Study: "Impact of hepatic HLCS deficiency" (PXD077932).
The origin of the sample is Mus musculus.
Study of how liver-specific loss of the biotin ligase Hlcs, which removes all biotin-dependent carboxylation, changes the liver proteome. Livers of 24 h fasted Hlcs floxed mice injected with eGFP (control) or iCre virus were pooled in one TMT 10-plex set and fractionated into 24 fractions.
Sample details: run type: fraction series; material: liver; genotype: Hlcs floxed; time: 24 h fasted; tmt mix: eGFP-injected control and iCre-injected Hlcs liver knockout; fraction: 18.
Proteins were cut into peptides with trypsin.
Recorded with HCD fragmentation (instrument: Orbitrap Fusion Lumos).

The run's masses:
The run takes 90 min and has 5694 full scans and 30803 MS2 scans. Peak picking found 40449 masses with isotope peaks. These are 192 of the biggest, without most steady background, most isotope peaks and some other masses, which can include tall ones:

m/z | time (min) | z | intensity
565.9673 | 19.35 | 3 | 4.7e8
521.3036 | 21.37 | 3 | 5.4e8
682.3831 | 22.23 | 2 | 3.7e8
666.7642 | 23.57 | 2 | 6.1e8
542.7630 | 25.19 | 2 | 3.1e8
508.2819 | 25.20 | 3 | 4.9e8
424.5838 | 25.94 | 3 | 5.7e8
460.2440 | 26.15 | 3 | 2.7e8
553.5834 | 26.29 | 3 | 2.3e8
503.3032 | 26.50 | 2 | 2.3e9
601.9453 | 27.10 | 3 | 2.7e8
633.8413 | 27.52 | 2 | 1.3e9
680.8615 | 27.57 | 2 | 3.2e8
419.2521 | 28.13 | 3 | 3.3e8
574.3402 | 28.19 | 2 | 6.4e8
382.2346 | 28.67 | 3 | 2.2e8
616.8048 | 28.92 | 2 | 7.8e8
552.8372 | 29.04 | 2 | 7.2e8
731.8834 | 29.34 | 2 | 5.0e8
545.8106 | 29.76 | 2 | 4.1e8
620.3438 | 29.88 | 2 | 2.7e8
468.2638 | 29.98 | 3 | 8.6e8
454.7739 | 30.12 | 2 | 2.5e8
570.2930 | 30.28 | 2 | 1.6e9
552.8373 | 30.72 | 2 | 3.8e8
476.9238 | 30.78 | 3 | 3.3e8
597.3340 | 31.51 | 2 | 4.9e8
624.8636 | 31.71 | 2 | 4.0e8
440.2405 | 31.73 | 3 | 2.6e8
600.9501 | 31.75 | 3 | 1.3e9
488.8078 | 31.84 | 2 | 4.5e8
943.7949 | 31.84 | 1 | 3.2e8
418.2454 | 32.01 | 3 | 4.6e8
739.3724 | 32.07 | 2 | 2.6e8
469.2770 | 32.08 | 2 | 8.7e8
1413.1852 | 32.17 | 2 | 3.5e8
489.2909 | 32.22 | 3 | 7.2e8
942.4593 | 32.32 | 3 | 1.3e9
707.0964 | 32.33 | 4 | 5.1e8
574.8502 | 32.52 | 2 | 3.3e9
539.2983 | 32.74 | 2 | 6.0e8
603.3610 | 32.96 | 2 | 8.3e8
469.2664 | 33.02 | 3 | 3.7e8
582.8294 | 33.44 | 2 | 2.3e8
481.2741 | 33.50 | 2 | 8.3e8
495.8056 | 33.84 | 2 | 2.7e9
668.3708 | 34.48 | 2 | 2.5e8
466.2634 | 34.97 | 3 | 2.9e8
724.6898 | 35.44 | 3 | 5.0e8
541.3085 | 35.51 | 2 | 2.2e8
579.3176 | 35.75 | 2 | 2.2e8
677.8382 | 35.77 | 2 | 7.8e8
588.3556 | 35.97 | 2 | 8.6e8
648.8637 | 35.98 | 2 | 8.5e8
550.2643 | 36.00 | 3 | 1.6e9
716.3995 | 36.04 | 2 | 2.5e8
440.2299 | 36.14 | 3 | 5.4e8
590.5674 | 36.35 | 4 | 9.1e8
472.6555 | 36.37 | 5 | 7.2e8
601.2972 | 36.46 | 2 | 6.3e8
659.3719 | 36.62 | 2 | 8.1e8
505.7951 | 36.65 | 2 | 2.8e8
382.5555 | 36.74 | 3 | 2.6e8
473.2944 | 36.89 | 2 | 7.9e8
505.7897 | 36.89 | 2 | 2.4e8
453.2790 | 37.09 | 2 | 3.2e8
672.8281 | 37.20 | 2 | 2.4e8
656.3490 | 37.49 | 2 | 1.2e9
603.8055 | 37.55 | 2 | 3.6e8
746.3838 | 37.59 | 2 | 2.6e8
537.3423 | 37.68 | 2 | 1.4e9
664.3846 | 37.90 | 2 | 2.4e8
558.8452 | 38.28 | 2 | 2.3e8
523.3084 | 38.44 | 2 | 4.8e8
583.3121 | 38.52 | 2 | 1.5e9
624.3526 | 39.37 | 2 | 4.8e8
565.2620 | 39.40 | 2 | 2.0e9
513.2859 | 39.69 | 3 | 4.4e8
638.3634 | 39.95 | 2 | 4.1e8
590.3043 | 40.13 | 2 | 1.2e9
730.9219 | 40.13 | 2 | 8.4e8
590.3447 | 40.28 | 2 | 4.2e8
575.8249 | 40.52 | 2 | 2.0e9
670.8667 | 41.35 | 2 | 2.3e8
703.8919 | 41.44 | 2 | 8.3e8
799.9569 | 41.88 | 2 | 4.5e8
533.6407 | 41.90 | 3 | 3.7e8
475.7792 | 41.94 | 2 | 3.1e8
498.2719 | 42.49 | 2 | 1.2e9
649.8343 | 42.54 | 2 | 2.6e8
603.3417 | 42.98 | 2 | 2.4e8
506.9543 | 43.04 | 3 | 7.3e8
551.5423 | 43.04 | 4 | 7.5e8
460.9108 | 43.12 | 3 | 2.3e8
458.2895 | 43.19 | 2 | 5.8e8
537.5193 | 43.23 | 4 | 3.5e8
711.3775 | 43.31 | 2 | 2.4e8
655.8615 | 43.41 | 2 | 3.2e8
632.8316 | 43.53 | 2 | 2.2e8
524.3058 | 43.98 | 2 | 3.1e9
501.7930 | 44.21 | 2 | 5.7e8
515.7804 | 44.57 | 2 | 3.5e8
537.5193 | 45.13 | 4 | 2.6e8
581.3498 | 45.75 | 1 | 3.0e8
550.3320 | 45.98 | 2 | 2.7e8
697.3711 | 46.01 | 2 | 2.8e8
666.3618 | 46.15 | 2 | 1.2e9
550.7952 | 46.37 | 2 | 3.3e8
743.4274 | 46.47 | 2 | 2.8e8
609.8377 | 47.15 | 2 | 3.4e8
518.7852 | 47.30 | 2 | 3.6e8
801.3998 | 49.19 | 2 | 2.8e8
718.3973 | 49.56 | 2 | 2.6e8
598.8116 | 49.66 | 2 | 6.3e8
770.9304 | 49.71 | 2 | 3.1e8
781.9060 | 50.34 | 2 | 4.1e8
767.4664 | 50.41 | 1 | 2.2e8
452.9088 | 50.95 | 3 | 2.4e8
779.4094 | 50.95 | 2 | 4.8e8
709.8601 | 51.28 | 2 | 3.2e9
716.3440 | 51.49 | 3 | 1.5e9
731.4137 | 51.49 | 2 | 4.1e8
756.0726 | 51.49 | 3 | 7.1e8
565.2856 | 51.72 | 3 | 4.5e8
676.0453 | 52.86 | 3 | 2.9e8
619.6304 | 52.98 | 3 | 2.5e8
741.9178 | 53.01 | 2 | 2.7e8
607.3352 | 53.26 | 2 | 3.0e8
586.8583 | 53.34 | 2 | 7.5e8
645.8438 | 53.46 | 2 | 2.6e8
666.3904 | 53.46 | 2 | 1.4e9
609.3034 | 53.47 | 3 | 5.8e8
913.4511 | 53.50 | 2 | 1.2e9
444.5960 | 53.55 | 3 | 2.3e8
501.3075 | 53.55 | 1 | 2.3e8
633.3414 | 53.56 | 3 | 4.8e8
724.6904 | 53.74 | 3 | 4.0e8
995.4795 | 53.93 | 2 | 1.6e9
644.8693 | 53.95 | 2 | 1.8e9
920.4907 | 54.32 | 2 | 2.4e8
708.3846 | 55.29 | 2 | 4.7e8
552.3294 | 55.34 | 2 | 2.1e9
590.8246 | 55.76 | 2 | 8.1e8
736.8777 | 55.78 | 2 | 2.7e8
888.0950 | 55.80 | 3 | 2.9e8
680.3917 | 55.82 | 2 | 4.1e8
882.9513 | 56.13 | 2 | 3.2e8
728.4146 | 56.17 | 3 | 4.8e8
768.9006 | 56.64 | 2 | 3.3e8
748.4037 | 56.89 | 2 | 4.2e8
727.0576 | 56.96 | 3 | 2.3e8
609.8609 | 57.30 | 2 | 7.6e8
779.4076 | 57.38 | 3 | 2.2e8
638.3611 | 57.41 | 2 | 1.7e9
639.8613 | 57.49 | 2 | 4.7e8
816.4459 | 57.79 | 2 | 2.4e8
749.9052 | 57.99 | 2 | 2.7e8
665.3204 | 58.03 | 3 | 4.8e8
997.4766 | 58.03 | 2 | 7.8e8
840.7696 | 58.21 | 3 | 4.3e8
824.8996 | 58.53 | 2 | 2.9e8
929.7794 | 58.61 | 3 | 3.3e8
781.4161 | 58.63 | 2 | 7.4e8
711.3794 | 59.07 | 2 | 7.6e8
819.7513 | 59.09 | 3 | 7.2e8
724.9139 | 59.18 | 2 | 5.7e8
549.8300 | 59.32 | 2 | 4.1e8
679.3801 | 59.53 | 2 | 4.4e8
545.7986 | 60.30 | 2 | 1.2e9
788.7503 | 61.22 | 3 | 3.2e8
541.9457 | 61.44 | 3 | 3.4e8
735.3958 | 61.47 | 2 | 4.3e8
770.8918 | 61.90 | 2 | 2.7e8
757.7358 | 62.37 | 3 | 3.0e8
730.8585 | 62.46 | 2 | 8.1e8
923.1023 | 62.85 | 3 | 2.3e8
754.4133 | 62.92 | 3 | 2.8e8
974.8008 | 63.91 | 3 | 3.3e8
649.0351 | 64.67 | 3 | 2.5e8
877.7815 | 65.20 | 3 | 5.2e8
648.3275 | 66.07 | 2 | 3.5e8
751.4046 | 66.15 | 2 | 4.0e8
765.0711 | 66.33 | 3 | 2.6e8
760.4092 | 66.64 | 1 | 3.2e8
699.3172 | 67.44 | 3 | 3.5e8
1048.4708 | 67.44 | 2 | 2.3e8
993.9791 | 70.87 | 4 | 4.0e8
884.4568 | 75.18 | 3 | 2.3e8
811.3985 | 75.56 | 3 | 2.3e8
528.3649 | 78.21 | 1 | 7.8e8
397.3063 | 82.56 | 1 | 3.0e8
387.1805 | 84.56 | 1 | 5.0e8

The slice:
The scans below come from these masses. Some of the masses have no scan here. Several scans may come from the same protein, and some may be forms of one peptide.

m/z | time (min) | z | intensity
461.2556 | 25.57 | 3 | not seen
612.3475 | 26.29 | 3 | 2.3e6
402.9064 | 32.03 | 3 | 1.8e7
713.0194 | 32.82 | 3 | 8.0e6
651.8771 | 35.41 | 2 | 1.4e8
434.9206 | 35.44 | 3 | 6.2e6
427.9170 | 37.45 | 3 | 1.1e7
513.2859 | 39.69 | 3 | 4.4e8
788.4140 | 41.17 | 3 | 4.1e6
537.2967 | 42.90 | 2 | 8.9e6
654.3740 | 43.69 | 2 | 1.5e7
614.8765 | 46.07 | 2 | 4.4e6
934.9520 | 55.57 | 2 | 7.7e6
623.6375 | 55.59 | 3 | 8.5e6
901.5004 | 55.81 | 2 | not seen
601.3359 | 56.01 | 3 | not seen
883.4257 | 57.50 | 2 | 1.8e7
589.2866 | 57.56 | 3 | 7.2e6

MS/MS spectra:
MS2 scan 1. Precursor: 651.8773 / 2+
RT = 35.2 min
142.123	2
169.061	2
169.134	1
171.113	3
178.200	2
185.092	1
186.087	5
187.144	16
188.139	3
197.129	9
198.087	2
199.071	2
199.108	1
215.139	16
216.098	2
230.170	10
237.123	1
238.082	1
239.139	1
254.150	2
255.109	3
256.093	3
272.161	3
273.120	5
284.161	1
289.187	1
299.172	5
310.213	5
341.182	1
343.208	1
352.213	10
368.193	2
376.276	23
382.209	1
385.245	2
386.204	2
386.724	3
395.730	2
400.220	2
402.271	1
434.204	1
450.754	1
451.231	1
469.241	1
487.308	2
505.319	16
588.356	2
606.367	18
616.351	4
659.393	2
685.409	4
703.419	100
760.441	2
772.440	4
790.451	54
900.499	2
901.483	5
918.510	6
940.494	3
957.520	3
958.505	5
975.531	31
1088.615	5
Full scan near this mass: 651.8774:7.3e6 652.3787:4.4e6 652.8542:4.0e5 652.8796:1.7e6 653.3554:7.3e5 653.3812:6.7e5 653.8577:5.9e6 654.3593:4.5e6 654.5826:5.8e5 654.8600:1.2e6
Ion assignments:
  376.276 y1 +K[TMT6plex]
  505.319 y2 +E
  606.367 y3 +T
  703.419 y4 +P
  790.451 y5 +S
  395.730 y5++
  918.510 y6 +Q
  975.531 y7 +G
  1088.615 y8 +I
  215.139 b2 +IT
  385.245 b4 +IG
  487.308 y2-H2O
  588.356 y3-H2O
  685.409 y4-H2O
  772.440 y5-H2O
  386.724 y5-H2O++
  900.499 y6-H2O
  901.483 y6-NH3
  450.754 y6-H2O++
  957.520 y7-H2O
  958.505 y7-NH3
  197.129 b2-H2O
  310.213 b3-H2O
  187.144 a2
  171.113 int. IG
  185.092 int. SP
  186.087 int. GQ
  198.087 int. QS-H2O
  199.108 int. PT
  216.098 int. QS
  254.150 int. TIG-H2O
  255.109 int. GQS-H2O
  272.161 int. TIG
  273.120 int. GQS
  299.172 int. IGQ
  386.204 int. IGQS
  400.220 int. TIGQ
  230.170 tag ion
Best hit: ITIGQSPTEK[TMT6plex] [0.99]
Source protein: C-1-tetrahydrofolate synthase, cytoplasmic (Mthfd1, Q922D8)

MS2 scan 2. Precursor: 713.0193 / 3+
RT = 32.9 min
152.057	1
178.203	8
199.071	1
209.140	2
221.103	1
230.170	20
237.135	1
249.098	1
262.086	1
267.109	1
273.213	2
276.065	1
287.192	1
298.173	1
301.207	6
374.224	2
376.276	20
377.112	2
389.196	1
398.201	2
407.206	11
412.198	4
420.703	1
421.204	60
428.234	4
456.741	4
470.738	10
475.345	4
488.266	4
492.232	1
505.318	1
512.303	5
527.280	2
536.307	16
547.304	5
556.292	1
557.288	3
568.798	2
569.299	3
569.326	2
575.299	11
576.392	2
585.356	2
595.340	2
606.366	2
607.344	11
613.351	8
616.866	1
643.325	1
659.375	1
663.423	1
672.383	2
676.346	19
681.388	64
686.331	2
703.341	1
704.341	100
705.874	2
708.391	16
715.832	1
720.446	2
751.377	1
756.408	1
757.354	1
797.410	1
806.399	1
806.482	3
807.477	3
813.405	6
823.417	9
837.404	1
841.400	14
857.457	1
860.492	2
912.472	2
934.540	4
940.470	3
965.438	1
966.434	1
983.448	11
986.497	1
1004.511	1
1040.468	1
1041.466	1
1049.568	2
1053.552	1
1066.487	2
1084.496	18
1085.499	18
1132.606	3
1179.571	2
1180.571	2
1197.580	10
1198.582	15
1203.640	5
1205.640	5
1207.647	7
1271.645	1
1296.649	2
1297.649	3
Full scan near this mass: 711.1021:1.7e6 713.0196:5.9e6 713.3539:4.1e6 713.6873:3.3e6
Ion assignments:
  376.276 y1 +K[TMT6plex]
  536.307 y2 +C[Carbamidomethyl]
  607.344 y3 +A
  708.391 y4 +T
  823.417 y5 +D
  983.448 y6 +C[Carbamidomethyl]
  492.232 y6++
  1084.496 y7 +T
  1197.580 y8 +L
  1296.649 y9 +V
  287.192 b1 +[TMT6plex]-G
  374.224 b2 +S
  488.266 b4 +GG
  575.299 b5 +S
  704.341 b6 +E
  841.400 b7 +H
  421.204 b7++
  940.470 b8 +V
  470.738 b8++
  1053.552 b9 +L
  527.280 b9++
  806.399 y5-NH3
  965.438 y6-H2O
  1066.487 y7-H2O
  1179.571 y8-H2O
  557.288 b5-H2O
  686.331 b6-H2O
  412.198 b7-H2O++
  568.798 b10-H2O++
  547.304 a5
  676.346 a6
  813.405 a7
  912.472 a8
  209.140 int. HV-CO
  237.135 int. HV
  249.098 int. EH-H2O
  262.086 int. TC[Carbamidomethyl]
  267.109 int. EH
  276.065 int. C[Carbamidomethyl]D
  377.112 int. TC[Carbamidomethyl]D
  230.170 tag ion
  569.299 b10-H2O++ isotope
  966.434 y6-H2O isotope
  1085.499 y7 isotope
  1180.571 y8-H2O isotope
  1198.582 y8 isotope
Best hit: [TMT6plex]-GSGGSEHVLTC[Carbamidomethyl]DTAC[Carbamidomethyl]K[TMT6plex] [0.99]
Source protein: Transmembrane protein 214 (Tmem214, Q8BM55)

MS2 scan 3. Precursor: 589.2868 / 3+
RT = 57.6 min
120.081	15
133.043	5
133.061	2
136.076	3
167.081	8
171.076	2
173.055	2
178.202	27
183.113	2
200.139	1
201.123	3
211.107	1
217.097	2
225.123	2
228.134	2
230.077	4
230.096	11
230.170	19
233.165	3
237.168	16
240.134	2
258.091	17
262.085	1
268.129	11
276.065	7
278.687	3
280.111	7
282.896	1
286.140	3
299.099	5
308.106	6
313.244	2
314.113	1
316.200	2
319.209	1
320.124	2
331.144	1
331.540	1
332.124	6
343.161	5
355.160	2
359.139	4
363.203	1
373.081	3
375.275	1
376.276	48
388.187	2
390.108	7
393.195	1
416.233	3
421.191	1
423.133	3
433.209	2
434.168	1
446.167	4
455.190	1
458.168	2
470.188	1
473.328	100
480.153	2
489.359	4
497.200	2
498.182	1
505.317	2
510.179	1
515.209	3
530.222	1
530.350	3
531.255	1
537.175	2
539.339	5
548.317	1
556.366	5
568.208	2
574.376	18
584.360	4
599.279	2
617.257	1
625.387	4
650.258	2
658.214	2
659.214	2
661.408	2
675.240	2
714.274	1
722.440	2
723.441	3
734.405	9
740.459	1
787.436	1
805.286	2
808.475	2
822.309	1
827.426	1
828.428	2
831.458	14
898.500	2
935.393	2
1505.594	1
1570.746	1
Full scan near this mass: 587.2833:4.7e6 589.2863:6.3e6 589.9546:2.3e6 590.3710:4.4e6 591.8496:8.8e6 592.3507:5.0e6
Ion assignments:
  376.276 y1 +K[TMT6plex]
  473.328 y2 +P
  237.168 y2++
  574.376 y3 +T
  734.405 y4 +C[Carbamidomethyl]
  831.458 y5 +P
  416.233 y5++
  173.055 b2 +GD
  286.140 b3 +L
  515.209 b5 +ND
  675.240 b6 +C[Carbamidomethyl]
  822.309 b7 +F
  935.393 b8 +I
  556.366 y3-H2O
  278.687 y3-H2O++
  268.129 b3-H2O
  497.200 b5-H2O
  498.182 b5-NH3
  658.214 b6-NH3
  805.286 b7-NH3
  200.139 int. LN-CO
  228.134 int. LN
  230.077 int. ND
  230.096 int. PC[Carbamidomethyl]-CO
  258.091 int. PC[Carbamidomethyl]
  262.085 int. C[Carbamidomethyl]T
  276.065 int. DC[Carbamidomethyl]
  280.111 int. C[Carbamidomethyl]F-CO
  308.106 int. C[Carbamidomethyl]F
  343.161 int. DLN
  359.139 int. PC[Carbamidomethyl]T
  390.108 int. NDC[Carbamidomethyl]
  421.191 int. C[Carbamidomethyl]FI
  423.133 int. DC[Carbamidomethyl]F
  537.175 int. NDC[Carbamidomethyl]F
  120.081 imm F
  133.043 imm C(cam)
  230.170 tag ion
Best hit: GDLNDC[Carbamidomethyl]FIPC[Carbamidomethyl]TPK[TMT6plex] [0.99]
Source protein: C-1-tetrahydrofolate synthase, cytoplasmic (Mthfd1, Q922D8)

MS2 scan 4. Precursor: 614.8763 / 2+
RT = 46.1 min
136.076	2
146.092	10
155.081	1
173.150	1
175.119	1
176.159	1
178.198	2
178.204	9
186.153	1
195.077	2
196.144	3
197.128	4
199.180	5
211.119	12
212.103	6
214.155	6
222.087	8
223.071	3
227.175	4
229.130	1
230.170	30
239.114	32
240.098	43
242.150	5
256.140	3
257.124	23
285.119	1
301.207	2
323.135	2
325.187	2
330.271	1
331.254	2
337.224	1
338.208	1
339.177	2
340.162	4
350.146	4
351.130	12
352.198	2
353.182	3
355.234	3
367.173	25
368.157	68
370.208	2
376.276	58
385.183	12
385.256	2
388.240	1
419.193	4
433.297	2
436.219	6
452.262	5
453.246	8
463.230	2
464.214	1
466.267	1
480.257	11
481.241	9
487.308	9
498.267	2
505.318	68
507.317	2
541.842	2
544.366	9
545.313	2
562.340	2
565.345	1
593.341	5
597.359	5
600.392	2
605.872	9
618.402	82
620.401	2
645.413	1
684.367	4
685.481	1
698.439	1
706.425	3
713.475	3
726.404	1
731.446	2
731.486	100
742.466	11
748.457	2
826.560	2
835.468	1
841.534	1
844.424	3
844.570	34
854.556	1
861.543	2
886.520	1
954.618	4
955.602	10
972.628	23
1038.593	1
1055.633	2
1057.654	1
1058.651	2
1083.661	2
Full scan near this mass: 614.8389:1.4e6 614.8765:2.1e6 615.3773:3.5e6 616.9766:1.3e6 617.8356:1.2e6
Ion assignments:
  376.276 y1 +K[TMT6plex]
  505.318 y2 +E
  618.402 y3 +L
  731.486 y4 +L
  844.570 y5 +I
  972.628 y6 +Q
  257.124 b2 +QQ
  385.183 b3 +Q
  498.267 b4 +I
  487.308 y2-H2O
  600.392 y3-H2O
  713.475 y4-H2O
  826.560 y5-H2O
  954.618 y6-H2O
  955.602 y6-NH3
  1083.661 y7-NH3
  541.842 y7-H2O++
  239.114 b2-H2O
  240.098 b2-NH3
  367.173 b3-H2O
  368.157 b3-NH3
  480.257 b4-H2O
  481.241 b4-NH3
  593.341 b5-H2O
  706.425 b6-H2O
  835.468 b7-H2O
  229.130 a2
  605.872 parent-H2O++
  199.180 int. IL-CO
  214.155 int. QI-CO
  227.175 int. IL
  242.150 int. QI
  355.234 int. QIL
  370.208 int. QQI
  230.170 tag ion
Best hit: QQQILLEK[TMT6plex] [0.99]
Source protein: Solute carrier family 4 (anion exchanger), member 1, adaptor protein (Slc4a1ap, E9PX68)

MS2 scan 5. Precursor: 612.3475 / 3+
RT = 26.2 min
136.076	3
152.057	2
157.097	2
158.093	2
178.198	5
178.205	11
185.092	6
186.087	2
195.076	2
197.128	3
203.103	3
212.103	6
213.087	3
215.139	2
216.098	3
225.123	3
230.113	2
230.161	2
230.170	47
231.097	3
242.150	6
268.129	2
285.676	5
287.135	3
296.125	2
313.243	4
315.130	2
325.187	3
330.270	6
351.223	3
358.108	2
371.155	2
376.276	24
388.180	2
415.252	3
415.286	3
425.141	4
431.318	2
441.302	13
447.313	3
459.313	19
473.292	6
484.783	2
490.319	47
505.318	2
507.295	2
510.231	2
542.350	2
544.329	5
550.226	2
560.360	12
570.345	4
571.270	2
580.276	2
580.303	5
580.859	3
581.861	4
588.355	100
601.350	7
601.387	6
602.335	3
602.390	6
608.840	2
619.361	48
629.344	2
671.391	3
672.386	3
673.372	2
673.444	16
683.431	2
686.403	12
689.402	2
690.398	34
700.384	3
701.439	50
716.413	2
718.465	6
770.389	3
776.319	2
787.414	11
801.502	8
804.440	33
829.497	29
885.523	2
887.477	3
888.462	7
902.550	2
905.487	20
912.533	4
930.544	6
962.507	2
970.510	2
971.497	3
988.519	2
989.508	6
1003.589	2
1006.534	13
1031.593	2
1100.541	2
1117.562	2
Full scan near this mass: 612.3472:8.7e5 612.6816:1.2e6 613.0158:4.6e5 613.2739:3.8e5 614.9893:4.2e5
Ion assignments:
  376.276 y1 +K[TMT6plex]
  490.319 y2 +N
  619.361 y3 +E
  690.398 y4 +A
  804.440 y5 +N
  905.487 y6 +T
  1006.534 y7 +T
  459.313 b2 +K[TMT6plex]T
  230.161 b2++
  588.355 b3 +E
  701.439 b4 +L
  351.223 b4++
  829.497 b5 +Q
  415.252 b5++
  930.544 b6 +T
  1031.593 b7 +T
  608.840 b9++ +NA
  473.292 y2-NH3
  601.350 y3-H2O
  602.335 y3-NH3
  672.386 y4-H2O
  787.414 y5-NH3
  887.477 y6-H2O
  888.462 y6-NH3
  988.519 y7-H2O
  989.508 y7-NH3
  1117.562 y8-NH3
  441.302 b2-H2O
  570.345 b3-H2O
  285.676 b3-H2O++
  683.431 b4-H2O
  912.533 b6-H2O
  507.295 b7-H2O++
  330.270 a1
  431.318 a2
  560.360 a3
  673.444 a4
  801.502 a5
  902.550 a6
  158.093 int. NA-CO
  185.092 int. TT-H2O
  186.087 int. NA
  203.103 int. TT
  212.103 int. QT-H2O
  213.087 int. TE-H2O
  216.098 int. TN
  230.113 int. QT
  231.097 int. TE
  242.150 int. LQ
  287.135 int. TNA
  315.130 int. NAE
  388.180 int. TTNA
  230.170 tag ion
Best hit: K[TMT6plex]TELQTTNAENK[TMT6plex] [0.95]
Source protein: Solute carrier family 4 (anion exchanger), member 1, adaptor protein (Slc4a1ap, E9PX68)

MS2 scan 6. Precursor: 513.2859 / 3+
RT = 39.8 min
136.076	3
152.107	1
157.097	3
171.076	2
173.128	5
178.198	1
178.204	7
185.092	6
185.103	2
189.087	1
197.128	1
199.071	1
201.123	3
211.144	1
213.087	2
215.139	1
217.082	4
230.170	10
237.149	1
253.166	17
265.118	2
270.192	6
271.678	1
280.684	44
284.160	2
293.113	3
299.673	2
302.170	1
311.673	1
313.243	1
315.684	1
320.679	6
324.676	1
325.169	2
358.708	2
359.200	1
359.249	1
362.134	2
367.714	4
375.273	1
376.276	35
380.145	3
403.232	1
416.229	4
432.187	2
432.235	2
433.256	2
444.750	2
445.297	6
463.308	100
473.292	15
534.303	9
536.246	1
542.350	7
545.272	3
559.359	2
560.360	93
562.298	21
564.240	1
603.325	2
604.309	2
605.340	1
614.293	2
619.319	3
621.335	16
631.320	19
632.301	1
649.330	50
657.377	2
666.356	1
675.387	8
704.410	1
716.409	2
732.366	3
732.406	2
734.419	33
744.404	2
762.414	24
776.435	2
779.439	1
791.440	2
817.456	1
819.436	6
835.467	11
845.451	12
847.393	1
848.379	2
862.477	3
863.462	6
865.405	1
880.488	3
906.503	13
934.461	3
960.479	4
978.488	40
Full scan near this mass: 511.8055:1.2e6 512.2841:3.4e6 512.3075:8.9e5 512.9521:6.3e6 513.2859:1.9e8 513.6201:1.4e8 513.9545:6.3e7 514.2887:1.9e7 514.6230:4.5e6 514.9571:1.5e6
Ion assignments:
  376.276 y1 +K[TMT6plex]
  463.308 y2 +S
  560.360 y3 +P
  280.684 y3++
  675.387 y4 +D
  863.462 b5
  978.488 b6 +D
  359.249 y1-NH3
  445.297 y2-H2O
  542.350 y3-H2O
  271.678 y3-H2O++
  657.377 y4-H2O
  845.451 b5-H2O
  960.479 b6-H2O
  835.467 a5
  157.097 int. PS-CO
  185.092 int. PS
  213.087 int. DP
  230.170 tag ion
Best hit: [TMT6plex]-QVC[Carbamidomethyl]VFDPSK[TMT6plex] [0.98]
Source protein: Kelch-like protein 15 (Klhl15, A2AAX3)

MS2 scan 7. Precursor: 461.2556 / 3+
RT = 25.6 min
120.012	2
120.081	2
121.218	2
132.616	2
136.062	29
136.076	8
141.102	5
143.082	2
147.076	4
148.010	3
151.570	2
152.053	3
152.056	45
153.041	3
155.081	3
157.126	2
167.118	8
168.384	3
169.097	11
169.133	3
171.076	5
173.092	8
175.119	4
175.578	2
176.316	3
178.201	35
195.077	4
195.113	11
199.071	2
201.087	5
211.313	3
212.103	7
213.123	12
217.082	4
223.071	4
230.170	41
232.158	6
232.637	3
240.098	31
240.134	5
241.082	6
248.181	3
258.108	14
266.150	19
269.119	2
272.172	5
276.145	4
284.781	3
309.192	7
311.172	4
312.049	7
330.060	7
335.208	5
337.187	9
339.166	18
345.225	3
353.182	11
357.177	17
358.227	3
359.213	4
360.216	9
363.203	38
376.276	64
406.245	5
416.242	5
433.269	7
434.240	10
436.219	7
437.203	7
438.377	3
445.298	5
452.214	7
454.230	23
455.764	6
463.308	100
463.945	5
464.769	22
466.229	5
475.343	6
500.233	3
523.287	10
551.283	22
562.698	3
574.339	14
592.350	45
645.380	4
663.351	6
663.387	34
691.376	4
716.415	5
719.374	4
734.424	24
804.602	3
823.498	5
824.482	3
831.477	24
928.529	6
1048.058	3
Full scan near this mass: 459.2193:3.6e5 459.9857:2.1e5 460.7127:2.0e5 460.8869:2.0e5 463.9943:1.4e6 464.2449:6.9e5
Ion assignments:
  376.276 y1 +K[TMT6plex]
  463.308 y2 +S
  232.158 y2++
  592.350 y3 +E
  663.387 y4 +A
  734.424 y5 +A
  831.477 y6 +P
  416.242 y6++
  928.529 y7 +P
  464.769 y7++
  258.108 b2 +EQ
  357.177 b3 +V
  454.230 b4 +P
  551.283 b5 +P
  719.374 b7 +PA
  445.298 y2-H2O
  574.339 y3-H2O
  645.380 y4-H2O
  716.415 y5-H2O
  455.764 y7-H2O++
  240.098 b2-H2O
  241.082 b2-NH3
  339.166 b3-H2O
  436.219 b4-H2O
  437.203 b4-NH3
  523.287 a5
  691.376 parent++
  141.102 int. PA-CO
  143.082 int. AA
  167.118 int. PP-CO
  169.097 int. PA
  173.092 int. AE-CO
  195.113 int. PP
  199.071 int. ES-H2O
  201.087 int. AE
  217.082 int. ES
  240.134 int. PAA
  266.150 int. PPA
  337.187 int. PPAA
  363.203 int. PPPA
  434.240 int. PPPAA
  466.229 int. PPAAE
  230.170 tag ion
Best hit: EQVPPPAAESK[TMT6plex] [0.99]
Source protein: Transmembrane protein 214 (Tmem214, Q8BM55)

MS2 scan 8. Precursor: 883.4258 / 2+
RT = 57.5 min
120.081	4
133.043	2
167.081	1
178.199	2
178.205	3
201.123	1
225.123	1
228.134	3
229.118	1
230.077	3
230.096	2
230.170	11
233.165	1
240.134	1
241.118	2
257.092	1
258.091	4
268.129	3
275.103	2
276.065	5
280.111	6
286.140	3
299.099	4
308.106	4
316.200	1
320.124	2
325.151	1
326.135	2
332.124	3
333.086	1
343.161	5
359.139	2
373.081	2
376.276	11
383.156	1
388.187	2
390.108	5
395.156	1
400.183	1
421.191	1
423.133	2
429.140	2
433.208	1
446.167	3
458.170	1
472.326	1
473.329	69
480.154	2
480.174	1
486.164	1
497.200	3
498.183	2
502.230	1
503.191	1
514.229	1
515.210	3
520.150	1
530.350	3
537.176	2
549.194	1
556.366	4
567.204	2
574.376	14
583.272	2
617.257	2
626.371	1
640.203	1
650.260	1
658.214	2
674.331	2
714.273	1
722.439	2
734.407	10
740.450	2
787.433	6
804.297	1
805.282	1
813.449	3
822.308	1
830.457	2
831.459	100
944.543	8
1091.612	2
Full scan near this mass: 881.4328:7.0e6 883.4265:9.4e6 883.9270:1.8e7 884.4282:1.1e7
Same neutral mass as scan 3, at another charge and at about the same time. Shared peaks include scan 3's b3, b5, b7, y1, y2, y3, y4 and y5.
Ion assignments:
  376.276 y1 +K[TMT6plex]
  473.329 y2 +P
  574.376 y3 +T
  734.407 y4 +C[Carbamidomethyl]
  831.459 y5 +P
  944.543 y6 +I
  1091.612 y7 +F
  286.140 b3 +GDL
  400.183 b4 +N
  515.210 b5 +D
  822.308 b7 +C[Carbamidomethyl]F
  556.366 y3-H2O
  813.449 y5-H2O
  268.129 b3-H2O
  383.156 b4-NH3
  497.200 b5-H2O
  498.183 b5-NH3
  658.214 b6-NH3
  804.297 b7-H2O
  805.282 b7-NH3
  201.123 int. DL-CO
  228.134 int. LN
  229.118 int. DL
  230.077 int. ND
  230.096 int. PC[Carbamidomethyl]-CO
  258.091 int. PC[Carbamidomethyl]
  276.065 int. DC[Carbamidomethyl]
  280.111 int. C[Carbamidomethyl]F-CO
  308.106 int. C[Carbamidomethyl]F
  343.161 int. DLN
  359.139 int. PC[Carbamidomethyl]T
  390.108 int. NDC[Carbamidomethyl]
  421.191 int. C[Carbamidomethyl]FI
  423.133 int. DC[Carbamidomethyl]F
  503.191 int. LNDC[Carbamidomethyl]
  537.176 int. NDC[Carbamidomethyl]F
  120.081 imm F
  133.043 imm C(cam)
  230.170 tag ion
Best hit: GDLNDC[Carbamidomethyl]FIPC[Carbamidomethyl]TPK[TMT6plex] [0.99]
Source protein: C-1-tetrahydrofolate synthase, cytoplasmic (Mthfd1, Q922D8)

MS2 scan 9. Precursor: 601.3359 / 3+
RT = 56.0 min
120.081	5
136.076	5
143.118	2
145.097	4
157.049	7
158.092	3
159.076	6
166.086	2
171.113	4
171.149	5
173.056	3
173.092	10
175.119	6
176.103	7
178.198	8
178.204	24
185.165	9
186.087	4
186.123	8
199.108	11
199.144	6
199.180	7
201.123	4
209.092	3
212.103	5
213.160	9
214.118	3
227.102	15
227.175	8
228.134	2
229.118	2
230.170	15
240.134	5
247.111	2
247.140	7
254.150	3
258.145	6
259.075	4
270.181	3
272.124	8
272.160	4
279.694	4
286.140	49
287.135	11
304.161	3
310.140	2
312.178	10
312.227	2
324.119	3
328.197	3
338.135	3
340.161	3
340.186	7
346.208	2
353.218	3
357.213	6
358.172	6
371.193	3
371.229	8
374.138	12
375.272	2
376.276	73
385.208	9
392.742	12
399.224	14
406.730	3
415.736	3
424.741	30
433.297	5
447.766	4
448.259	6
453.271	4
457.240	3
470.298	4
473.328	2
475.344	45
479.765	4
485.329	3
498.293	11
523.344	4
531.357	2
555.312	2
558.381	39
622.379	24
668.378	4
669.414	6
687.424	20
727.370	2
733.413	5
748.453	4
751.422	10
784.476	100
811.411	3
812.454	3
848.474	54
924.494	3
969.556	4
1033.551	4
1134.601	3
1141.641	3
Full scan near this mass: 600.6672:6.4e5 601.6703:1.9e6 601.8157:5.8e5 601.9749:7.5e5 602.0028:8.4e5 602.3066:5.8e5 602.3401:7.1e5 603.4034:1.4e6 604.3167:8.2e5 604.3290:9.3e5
Ion assignments:
  376.276 y1 +K[TMT6plex]
  475.344 y2 +V
  622.379 y3 +M[Oxidation]
  751.422 y4 +E
  848.474 y5 +P
  424.741 y5++
  1033.551 y7 +GQ
  1134.601 y8 +T
  173.056 b2 +GD
  286.140 b3 +I
  399.224 b4 +L
  498.293 b5 +V
  558.381 y3-CH4SO
  687.424 y4-CH4SO
  733.413 y4-H2O
  784.476 y5-CH4SO
  392.742 y5-CH4SO++
  415.736 y5-H2O++
  479.765 y6-H2O++
  969.556 y7-CH4SO
  1141.641 y9-CH4SO
  258.145 a3
  371.229 a4
  470.298 a5
  254.150 int. VAT-H2O
  270.181 int. VVA
  272.160 int. VAT
  287.135 int. TGQ
  312.227 int. LVV
  358.172 int. ATGQ
  374.138 int. PEM[Oxidation]
  230.170 tag ion
Best hit: GDILVVATGQPEM[Oxidation]VK[TMT6plex] [0.99]
Source protein: C-1-tetrahydrofolate synthase, cytoplasmic (Mthfd1, Q922D8)

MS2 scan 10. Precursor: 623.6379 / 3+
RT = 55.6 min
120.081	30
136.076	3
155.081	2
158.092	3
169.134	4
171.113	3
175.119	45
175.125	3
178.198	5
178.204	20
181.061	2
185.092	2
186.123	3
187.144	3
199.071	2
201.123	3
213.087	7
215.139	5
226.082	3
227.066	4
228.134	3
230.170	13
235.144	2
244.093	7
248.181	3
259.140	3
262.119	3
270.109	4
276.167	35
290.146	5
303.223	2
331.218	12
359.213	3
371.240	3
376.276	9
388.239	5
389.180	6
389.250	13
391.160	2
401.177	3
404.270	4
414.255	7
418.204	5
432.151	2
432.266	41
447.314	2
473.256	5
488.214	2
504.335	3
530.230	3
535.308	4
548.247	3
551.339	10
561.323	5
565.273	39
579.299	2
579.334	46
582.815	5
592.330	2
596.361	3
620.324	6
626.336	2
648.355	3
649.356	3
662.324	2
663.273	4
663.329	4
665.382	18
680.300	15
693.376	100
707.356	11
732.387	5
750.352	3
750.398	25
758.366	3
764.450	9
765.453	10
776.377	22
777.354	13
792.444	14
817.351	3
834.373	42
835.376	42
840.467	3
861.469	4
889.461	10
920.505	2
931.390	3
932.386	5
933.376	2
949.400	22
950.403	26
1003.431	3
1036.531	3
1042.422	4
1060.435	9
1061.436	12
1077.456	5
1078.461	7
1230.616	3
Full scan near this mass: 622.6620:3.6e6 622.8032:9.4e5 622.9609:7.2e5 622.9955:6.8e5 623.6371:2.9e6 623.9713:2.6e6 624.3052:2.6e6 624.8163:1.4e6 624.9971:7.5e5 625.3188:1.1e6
Ion assignments:
  175.119 y1 +R
  290.146 y2 +D
  418.204 y3 +Q
  565.273 y4 +F
  680.300 y5 +D
  777.354 y6 +P
  389.180 y6++
  834.373 y7 +G
  949.400 y8 +D
  1077.456 y9 +Q
  331.218 b1 +[TMT6plex]-T
  432.266 b2 +T
  579.334 b3 +F
  693.376 b4 +N
  792.444 b5 +V
  920.505 b6 +Q
  158.092 y1-NH3
  401.177 y3-NH3
  548.247 y4-NH3
  663.273 y5-NH3
  817.351 y7-NH3
  931.390 y8-H2O
  1060.435 y9-NH3
  530.230 y9-H2O++
  414.255 b2-H2O
  561.323 b3-H2O
  303.223 a1
  404.270 a2
  551.339 a3
  665.382 a4
  764.450 a5
  155.081 int. GP
  185.092 int. PD-CO
  213.087 int. PD
  228.134 int. VQ
  244.093 int. QD
  262.119 int. FN
  270.109 int. DGP
  391.160 int. DFQ
  488.214 int. PDFQ
  120.081 imm F
  230.170 tag ion
  835.376 y7 isotope
  950.403 y8 isotope
  1061.436 y9-NH3 isotope
Best hit: [TMT6plex]-TTFNVQDGPDFQDR [0.99]
Source protein: Thioredoxin, mitochondrial (Txn2, P97493)

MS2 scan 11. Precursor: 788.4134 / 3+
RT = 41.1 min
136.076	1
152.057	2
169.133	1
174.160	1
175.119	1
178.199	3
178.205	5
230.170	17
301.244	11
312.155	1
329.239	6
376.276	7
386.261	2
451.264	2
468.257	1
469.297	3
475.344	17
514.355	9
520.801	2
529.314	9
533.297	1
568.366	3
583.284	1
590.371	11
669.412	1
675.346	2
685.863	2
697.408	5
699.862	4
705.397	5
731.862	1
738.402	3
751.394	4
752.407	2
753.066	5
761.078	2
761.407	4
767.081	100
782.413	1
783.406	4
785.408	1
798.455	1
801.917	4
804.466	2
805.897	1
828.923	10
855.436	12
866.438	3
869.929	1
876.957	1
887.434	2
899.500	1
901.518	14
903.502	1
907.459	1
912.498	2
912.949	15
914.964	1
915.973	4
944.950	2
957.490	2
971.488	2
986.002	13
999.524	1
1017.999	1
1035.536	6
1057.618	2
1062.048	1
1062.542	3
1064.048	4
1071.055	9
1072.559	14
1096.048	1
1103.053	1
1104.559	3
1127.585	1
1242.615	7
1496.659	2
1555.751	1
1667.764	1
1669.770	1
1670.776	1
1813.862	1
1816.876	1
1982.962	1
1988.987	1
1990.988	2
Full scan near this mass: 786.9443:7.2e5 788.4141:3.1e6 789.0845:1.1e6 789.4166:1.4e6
Ion assignments:
  376.276 y1 +K[TMT6plex]
  475.344 y2 +V
  590.371 y3 +D
  705.397 y4 +D
  804.466 y5 +V
  901.518 y6 +P
  451.264 y6++
  1057.618 y7 +R
  529.314 y7++
  751.394 y11++
  801.917 y12++ +T
  866.438 y13++ +E
  915.973 y14++ +V
  1017.999 y16++ +GM[Oxidation]
  329.239 b1 +[TMT6plex]-V
  386.261 b2 +G
  533.297 b3 +M[Oxidation]
  761.407 b5 +VE
  731.862 b11++
  887.434 b14++ +PVD
  944.950 b15++ +D
  520.801 y7-NH3++
  685.863 y10-NH3++
  907.459 y14-NH3++
  986.002 y16-CH4SO++
  469.297 b3-CH4SO
  568.366 b4-CH4SO
  697.408 b5-CH4SO
  798.455 b6-CH4SO
  912.498 b7-CH4SO
  1127.585 b9-CH4SO
  1242.615 b10-CH4SO
  301.244 a1
  767.081 parent-CH4SO+++
  782.413 parent-H2O+++
  312.155 int. PVD
  468.257 int. DRPV
  230.170 tag ion
Best hit: [TMT6plex]-VGM[Oxidation]VETNSQDRPVDDVK[TMT6plex] [0.99]
Source protein: Peptidyl-prolyl cis-trans isomerase-like 1 (Ppil1, Q9D0W5)

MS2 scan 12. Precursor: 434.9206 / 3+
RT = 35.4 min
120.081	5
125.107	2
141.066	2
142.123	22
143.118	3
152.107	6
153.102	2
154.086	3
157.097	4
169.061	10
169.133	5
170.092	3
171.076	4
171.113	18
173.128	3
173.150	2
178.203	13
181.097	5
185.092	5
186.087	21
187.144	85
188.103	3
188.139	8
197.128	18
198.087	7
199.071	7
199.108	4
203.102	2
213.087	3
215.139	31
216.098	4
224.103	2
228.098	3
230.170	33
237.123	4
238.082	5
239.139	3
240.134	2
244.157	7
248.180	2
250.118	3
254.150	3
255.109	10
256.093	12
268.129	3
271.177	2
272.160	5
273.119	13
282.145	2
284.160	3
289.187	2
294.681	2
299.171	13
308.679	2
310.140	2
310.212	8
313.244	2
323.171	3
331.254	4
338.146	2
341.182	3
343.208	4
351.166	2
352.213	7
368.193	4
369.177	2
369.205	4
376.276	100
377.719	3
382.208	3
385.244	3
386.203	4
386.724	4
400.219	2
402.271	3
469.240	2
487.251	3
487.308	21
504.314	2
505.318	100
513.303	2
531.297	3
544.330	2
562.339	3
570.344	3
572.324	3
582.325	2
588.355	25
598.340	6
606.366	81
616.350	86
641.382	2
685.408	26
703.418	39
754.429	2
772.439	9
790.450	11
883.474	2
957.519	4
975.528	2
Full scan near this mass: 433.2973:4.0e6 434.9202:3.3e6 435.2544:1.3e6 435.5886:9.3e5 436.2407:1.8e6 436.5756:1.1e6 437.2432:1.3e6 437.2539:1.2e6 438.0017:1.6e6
Same neutral mass as scan 1, in a different charge state and at about the same time. Shared peaks include scan 1's b2, b4, y1, y2, y3, y4, y5 and y7.
Ion assignments:
  376.276 y1 +K[TMT6plex]
  505.318 y2 +E
  606.366 y3 +T
  703.418 y4 +P
  352.213 y4++
  790.450 y5 +S
  975.528 y7 +GQ
  215.139 b2 +IT
  385.244 b4 +IG
  513.303 b5 +Q
  487.308 y2-H2O
  244.157 y2-H2O++
  588.355 y3-H2O
  294.681 y3-H2O++
  685.408 y4-H2O
  343.208 y4-H2O++
  772.439 y5-H2O
  386.724 y5-H2O++
  957.519 y7-H2O
  197.128 b2-H2O
  310.212 b3-H2O
  582.325 b6-H2O
  187.144 a2
  143.118 int. IG-CO
  157.097 int. SP-CO
  171.113 int. IG
  181.097 int. PT-H2O
  185.092 int. SP
  186.087 int. GQ
  188.103 int. QS-CO
  198.087 int. QS-H2O
  199.108 int. PT
  216.098 int. QS
  254.150 int. TIG-H2O
  255.109 int. GQS-H2O
  272.160 int. TIG
  273.119 int. GQS
  299.171 int. IGQ
  386.203 int. IGQS
  400.219 int. TIGQ
  230.170 tag ion
Best hit: ITIGQSPTEK[TMT6plex] [0.99]
Source protein: C-1-tetrahydrofolate synthase, cytoplasmic (Mthfd1, Q922D8)

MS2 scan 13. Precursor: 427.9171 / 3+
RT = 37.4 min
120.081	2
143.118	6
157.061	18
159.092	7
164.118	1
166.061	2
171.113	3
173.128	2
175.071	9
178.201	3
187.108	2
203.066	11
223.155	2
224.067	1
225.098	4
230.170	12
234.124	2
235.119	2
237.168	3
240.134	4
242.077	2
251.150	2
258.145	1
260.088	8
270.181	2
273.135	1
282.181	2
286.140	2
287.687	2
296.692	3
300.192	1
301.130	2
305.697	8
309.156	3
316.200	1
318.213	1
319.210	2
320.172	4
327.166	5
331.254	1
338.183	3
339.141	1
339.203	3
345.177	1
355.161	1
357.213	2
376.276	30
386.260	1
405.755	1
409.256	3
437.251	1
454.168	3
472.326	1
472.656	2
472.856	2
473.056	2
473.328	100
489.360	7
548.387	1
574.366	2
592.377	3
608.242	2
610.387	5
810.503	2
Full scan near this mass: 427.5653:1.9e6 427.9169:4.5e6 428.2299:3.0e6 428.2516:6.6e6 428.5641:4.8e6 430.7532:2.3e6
Ion assignments:
  376.276 y1 +K[TMT6plex]
  473.328 y2 +P
  237.168 y2++
  610.387 y3 +H
  305.697 y3++
  810.503 y5 +SI
  405.755 y5++
  203.066 b2 +SD
  260.088 b3 +G
  592.377 y3-H2O
  242.077 b3-H2O
  355.161 b4-H2O
  175.071 a2
  143.118 int. GL-CO
  171.113 int. GL
  187.108 int. VS
  223.155 int. IH-CO
  235.119 int. HP
  251.150 int. IH
  270.181 int. GLV
  282.181 int. LVS-H2O
  286.140 int. DGL
  300.192 int. LVS
  320.172 int. SIH-H2O
  338.183 int. SIH
  357.213 int. GLVS
  437.251 int. VSIH
  230.170 tag ion
Best hit: SDGLVSIHPK[TMT6plex] [0.99]
Source protein: ATP-dependent DNA/RNA helicase DHX36 (Dhx36, Q8VHK9)

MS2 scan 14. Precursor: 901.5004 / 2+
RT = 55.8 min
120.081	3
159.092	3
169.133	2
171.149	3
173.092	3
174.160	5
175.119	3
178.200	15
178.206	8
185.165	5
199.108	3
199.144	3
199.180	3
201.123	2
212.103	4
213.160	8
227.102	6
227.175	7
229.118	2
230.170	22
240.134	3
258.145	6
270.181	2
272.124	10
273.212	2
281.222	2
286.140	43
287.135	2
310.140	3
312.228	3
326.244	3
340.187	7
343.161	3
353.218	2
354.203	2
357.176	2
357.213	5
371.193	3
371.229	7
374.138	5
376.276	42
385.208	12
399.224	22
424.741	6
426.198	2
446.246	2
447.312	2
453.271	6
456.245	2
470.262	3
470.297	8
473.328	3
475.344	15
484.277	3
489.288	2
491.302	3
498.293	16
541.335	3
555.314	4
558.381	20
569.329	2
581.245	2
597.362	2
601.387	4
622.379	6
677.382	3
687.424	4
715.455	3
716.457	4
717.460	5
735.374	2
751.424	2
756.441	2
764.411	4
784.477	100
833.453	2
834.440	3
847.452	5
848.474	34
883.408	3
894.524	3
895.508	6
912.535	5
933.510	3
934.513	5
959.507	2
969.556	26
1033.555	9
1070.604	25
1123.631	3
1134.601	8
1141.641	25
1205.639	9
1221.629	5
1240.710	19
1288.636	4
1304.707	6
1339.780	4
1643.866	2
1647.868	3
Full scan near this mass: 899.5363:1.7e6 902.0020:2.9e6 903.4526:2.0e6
The same neutral mass as scan 9, at another charge and at about the same time. The peaks in common include that scan's b5, y1, y2, y3, y4, y5, y7 and y8.
Ion assignments:
  376.276 y1 +K[TMT6plex]
  475.344 y2 +V
  622.379 y3 +M[Oxidation]
  751.424 y4 +E
  848.474 y5 +P
  1033.555 y7 +GQ
  1134.601 y8 +T
  1205.639 y9 +A
  1304.707 y10 +V
  286.140 b3 +GDI
  399.224 b4 +L
  498.293 b5 +V
  597.362 b6 +V
  558.381 y3-CH4SO
  687.424 y4-CH4SO
  784.477 y5-CH4SO
  912.535 y6-CH4SO
  959.507 y6-NH3
  969.556 y7-CH4SO
  1070.604 y8-CH4SO
  1141.641 y9-CH4SO
  1240.710 y10-CH4SO
  1339.780 y11-CH4SO
  258.145 a3
  371.229 a4
  470.297 a5
  270.181 int. VVA
  287.135 int. TGQ
  312.228 int. LVV
  326.244 int. ILV
  374.138 int. PEM[Oxidation]
  230.170 tag ion
Best hit: GDILVVATGQPEM[Oxidation]VK[TMT6plex] [0.99]
Source protein: C-1-tetrahydrofolate synthase, cytoplasmic (Mthfd1, Q922D8)

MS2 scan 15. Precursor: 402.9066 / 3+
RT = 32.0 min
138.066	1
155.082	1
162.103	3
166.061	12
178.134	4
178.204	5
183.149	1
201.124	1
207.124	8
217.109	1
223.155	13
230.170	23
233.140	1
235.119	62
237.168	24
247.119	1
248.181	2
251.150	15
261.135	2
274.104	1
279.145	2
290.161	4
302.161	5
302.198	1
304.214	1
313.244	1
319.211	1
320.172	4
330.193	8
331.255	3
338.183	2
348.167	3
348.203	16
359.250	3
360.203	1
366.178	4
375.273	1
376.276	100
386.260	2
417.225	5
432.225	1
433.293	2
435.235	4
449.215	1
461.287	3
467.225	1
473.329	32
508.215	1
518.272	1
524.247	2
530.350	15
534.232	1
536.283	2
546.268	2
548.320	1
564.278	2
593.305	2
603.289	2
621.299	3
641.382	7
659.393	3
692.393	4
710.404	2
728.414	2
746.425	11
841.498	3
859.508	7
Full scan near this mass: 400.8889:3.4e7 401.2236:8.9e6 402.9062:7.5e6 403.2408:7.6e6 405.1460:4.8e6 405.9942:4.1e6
Ion assignments:
  376.276 y1 +K[TMT6plex]
  473.329 y2 +P
  237.168 y2++
  530.350 y3 +G
  659.393 y4 +E
  746.425 y5 +S
  859.508 y6 +L
  348.203 b3 +IPH
  461.287 b4 +L
  548.320 b5 +S
  359.250 y1-NH3
  641.382 y4-H2O
  728.414 y5-H2O
  841.498 y6-H2O
  330.193 b3-H2O
  183.149 a2
  433.293 a4
  155.082 int. GP
  201.124 int. LS
  207.124 int. PH-CO
  223.155 int. HL-CO
  235.119 int. PH
  251.150 int. HL
  274.104 int. SEG
  320.172 int. HLS-H2O
  338.183 int. HLS
  435.235 int. PHLS
  467.225 int. HLSE
  564.278 int. PHLSE
  621.299 int. PHLSEG
  230.170 tag ion
Best hit: IPHLSEGPK[TMT6plex] [0.99]
Source protein: Acyl-CoA-binding domain-containing protein 5 (Acbd5, Q5XG73)

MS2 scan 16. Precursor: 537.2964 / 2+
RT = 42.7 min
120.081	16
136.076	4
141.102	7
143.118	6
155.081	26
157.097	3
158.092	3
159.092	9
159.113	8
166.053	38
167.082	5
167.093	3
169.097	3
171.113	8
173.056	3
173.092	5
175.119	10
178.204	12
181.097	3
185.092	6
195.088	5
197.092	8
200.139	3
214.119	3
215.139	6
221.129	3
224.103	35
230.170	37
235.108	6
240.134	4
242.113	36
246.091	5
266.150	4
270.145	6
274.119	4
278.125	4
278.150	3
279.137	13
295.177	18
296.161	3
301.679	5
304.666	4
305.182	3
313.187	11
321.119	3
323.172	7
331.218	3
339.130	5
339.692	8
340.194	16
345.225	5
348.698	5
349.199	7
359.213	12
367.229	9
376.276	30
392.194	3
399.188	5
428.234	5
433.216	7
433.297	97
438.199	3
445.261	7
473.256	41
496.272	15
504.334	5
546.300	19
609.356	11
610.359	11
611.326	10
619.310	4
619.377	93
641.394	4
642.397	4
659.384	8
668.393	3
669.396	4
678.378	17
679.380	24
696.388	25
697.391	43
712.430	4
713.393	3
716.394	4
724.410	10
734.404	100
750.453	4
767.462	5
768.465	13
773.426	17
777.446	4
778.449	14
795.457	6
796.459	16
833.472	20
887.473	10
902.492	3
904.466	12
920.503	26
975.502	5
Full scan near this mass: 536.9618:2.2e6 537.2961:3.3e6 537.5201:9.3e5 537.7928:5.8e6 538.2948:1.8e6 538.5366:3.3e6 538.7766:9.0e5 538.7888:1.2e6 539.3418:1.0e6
Ion assignments:
  166.053 y1 +M[Oxidation]
  279.137 y2 +I
  367.229 b1 +[TMT6plex]-H
  496.272 b2 +E
  609.356 b3 +L
  696.388 b4 +S
  348.698 b4++
  795.457 b5 +V
  215.139 y2-CH4SO
  678.378 b4-H2O
  339.692 b4-H2O++
  777.446 b5-H2O
  668.393 a4
  767.462 a5
  230.170 tag ion
Best hit: [TMT6plex]-HELSVIM[Oxidation] [0.45]; else [TMT6plex]-HELSVLM[Oxidation] [0.45]
Source protein: Aquaporin-9 (Aqp9, Q9JJJ3)
Likely co-fragmented peptide: [TMT6plex]-ENPTTFM[Oxidation]GHYLHEVAR/4 at m/z 537.52, with y1 175.119, y3 345.225, b2 473.256, y5 611.326, y6 724.410, y7 887.473

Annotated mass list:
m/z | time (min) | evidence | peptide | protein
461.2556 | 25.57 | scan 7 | EQVPPPAAESK[TMT6plex] | Tmem214
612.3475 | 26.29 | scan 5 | K[TMT6plex]TELQTTNAENK[TMT6plex] | Slc4a1ap
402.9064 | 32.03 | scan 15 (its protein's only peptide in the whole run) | IPHLSEGPK[TMT6plex] | Acbd5 (rests on one peptide)
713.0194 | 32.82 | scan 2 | [TMT6plex]-GSGGSEHVLTC[Carbamidomethyl]DTAC[Carbamidomethyl]K[TMT6plex] | Tmem214
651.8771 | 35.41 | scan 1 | ITIGQSPTEK[TMT6plex] | Mthfd1
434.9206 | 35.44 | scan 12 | ITIGQSPTEK[TMT6plex] | Mthfd1
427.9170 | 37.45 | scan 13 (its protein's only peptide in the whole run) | SDGLVSIHPK[TMT6plex] | Dhx36 (rests on one peptide)
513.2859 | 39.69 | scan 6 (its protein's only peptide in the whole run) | [TMT6plex]-QVC[Carbamidomethyl]VFDPSK[TMT6plex] | Klhl15 (rests on one peptide)
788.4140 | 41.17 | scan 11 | [TMT6plex]-VGM[Oxidation]VETNSQDRPVDDVK[TMT6plex] | Ppil1
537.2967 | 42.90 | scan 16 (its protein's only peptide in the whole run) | [TMT6plex]-HELSVIM[Oxidation] (I or L uncertain) | Aqp9 (rests on one peptide)
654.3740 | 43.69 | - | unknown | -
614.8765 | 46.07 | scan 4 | QQQILLEK[TMT6plex] | Slc4a1ap
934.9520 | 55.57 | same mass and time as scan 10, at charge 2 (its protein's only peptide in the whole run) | [TMT6plex]-TTFNVQDGPDFQDR | Txn2 (rests on one peptide)
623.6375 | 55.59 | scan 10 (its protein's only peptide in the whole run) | [TMT6plex]-TTFNVQDGPDFQDR | Txn2 (rests on one peptide)
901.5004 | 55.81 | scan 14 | GDILVVATGQPEM[Oxidation]VK[TMT6plex] | Mthfd1
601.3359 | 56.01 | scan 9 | GDILVVATGQPEM[Oxidation]VK[TMT6plex] | Mthfd1
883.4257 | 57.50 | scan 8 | GDLNDC[Carbamidomethyl]FIPC[Carbamidomethyl]TPK[TMT6plex] | Mthfd1
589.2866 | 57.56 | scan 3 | GDLNDC[Carbamidomethyl]FIPC[Carbamidomethyl]TPK[TMT6plex] | Mthfd1

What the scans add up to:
- Scans 1, 3, 8, 9, 12 and 14: 3 peptides of C-1-tetrahydrofolate synthase, cytoplasmic (Mthfd1, Q922D8). These scans cover residues 138-150, 209-223 and 544-553 of its 935 residues.
- Scans 2 and 7: 2 peptides of Transmembrane protein 214 (Tmem214, Q8BM55). These scans cover residues 74-84 and 454-469 of its 687 residues.
- Scans 4 and 5: 2 peptides of Solute carrier family 4 (anion exchanger), member 1, adaptor protein (Slc4a1ap, E9PX68). These scans cover residues 244-251 and 534-545 of its 744 residues.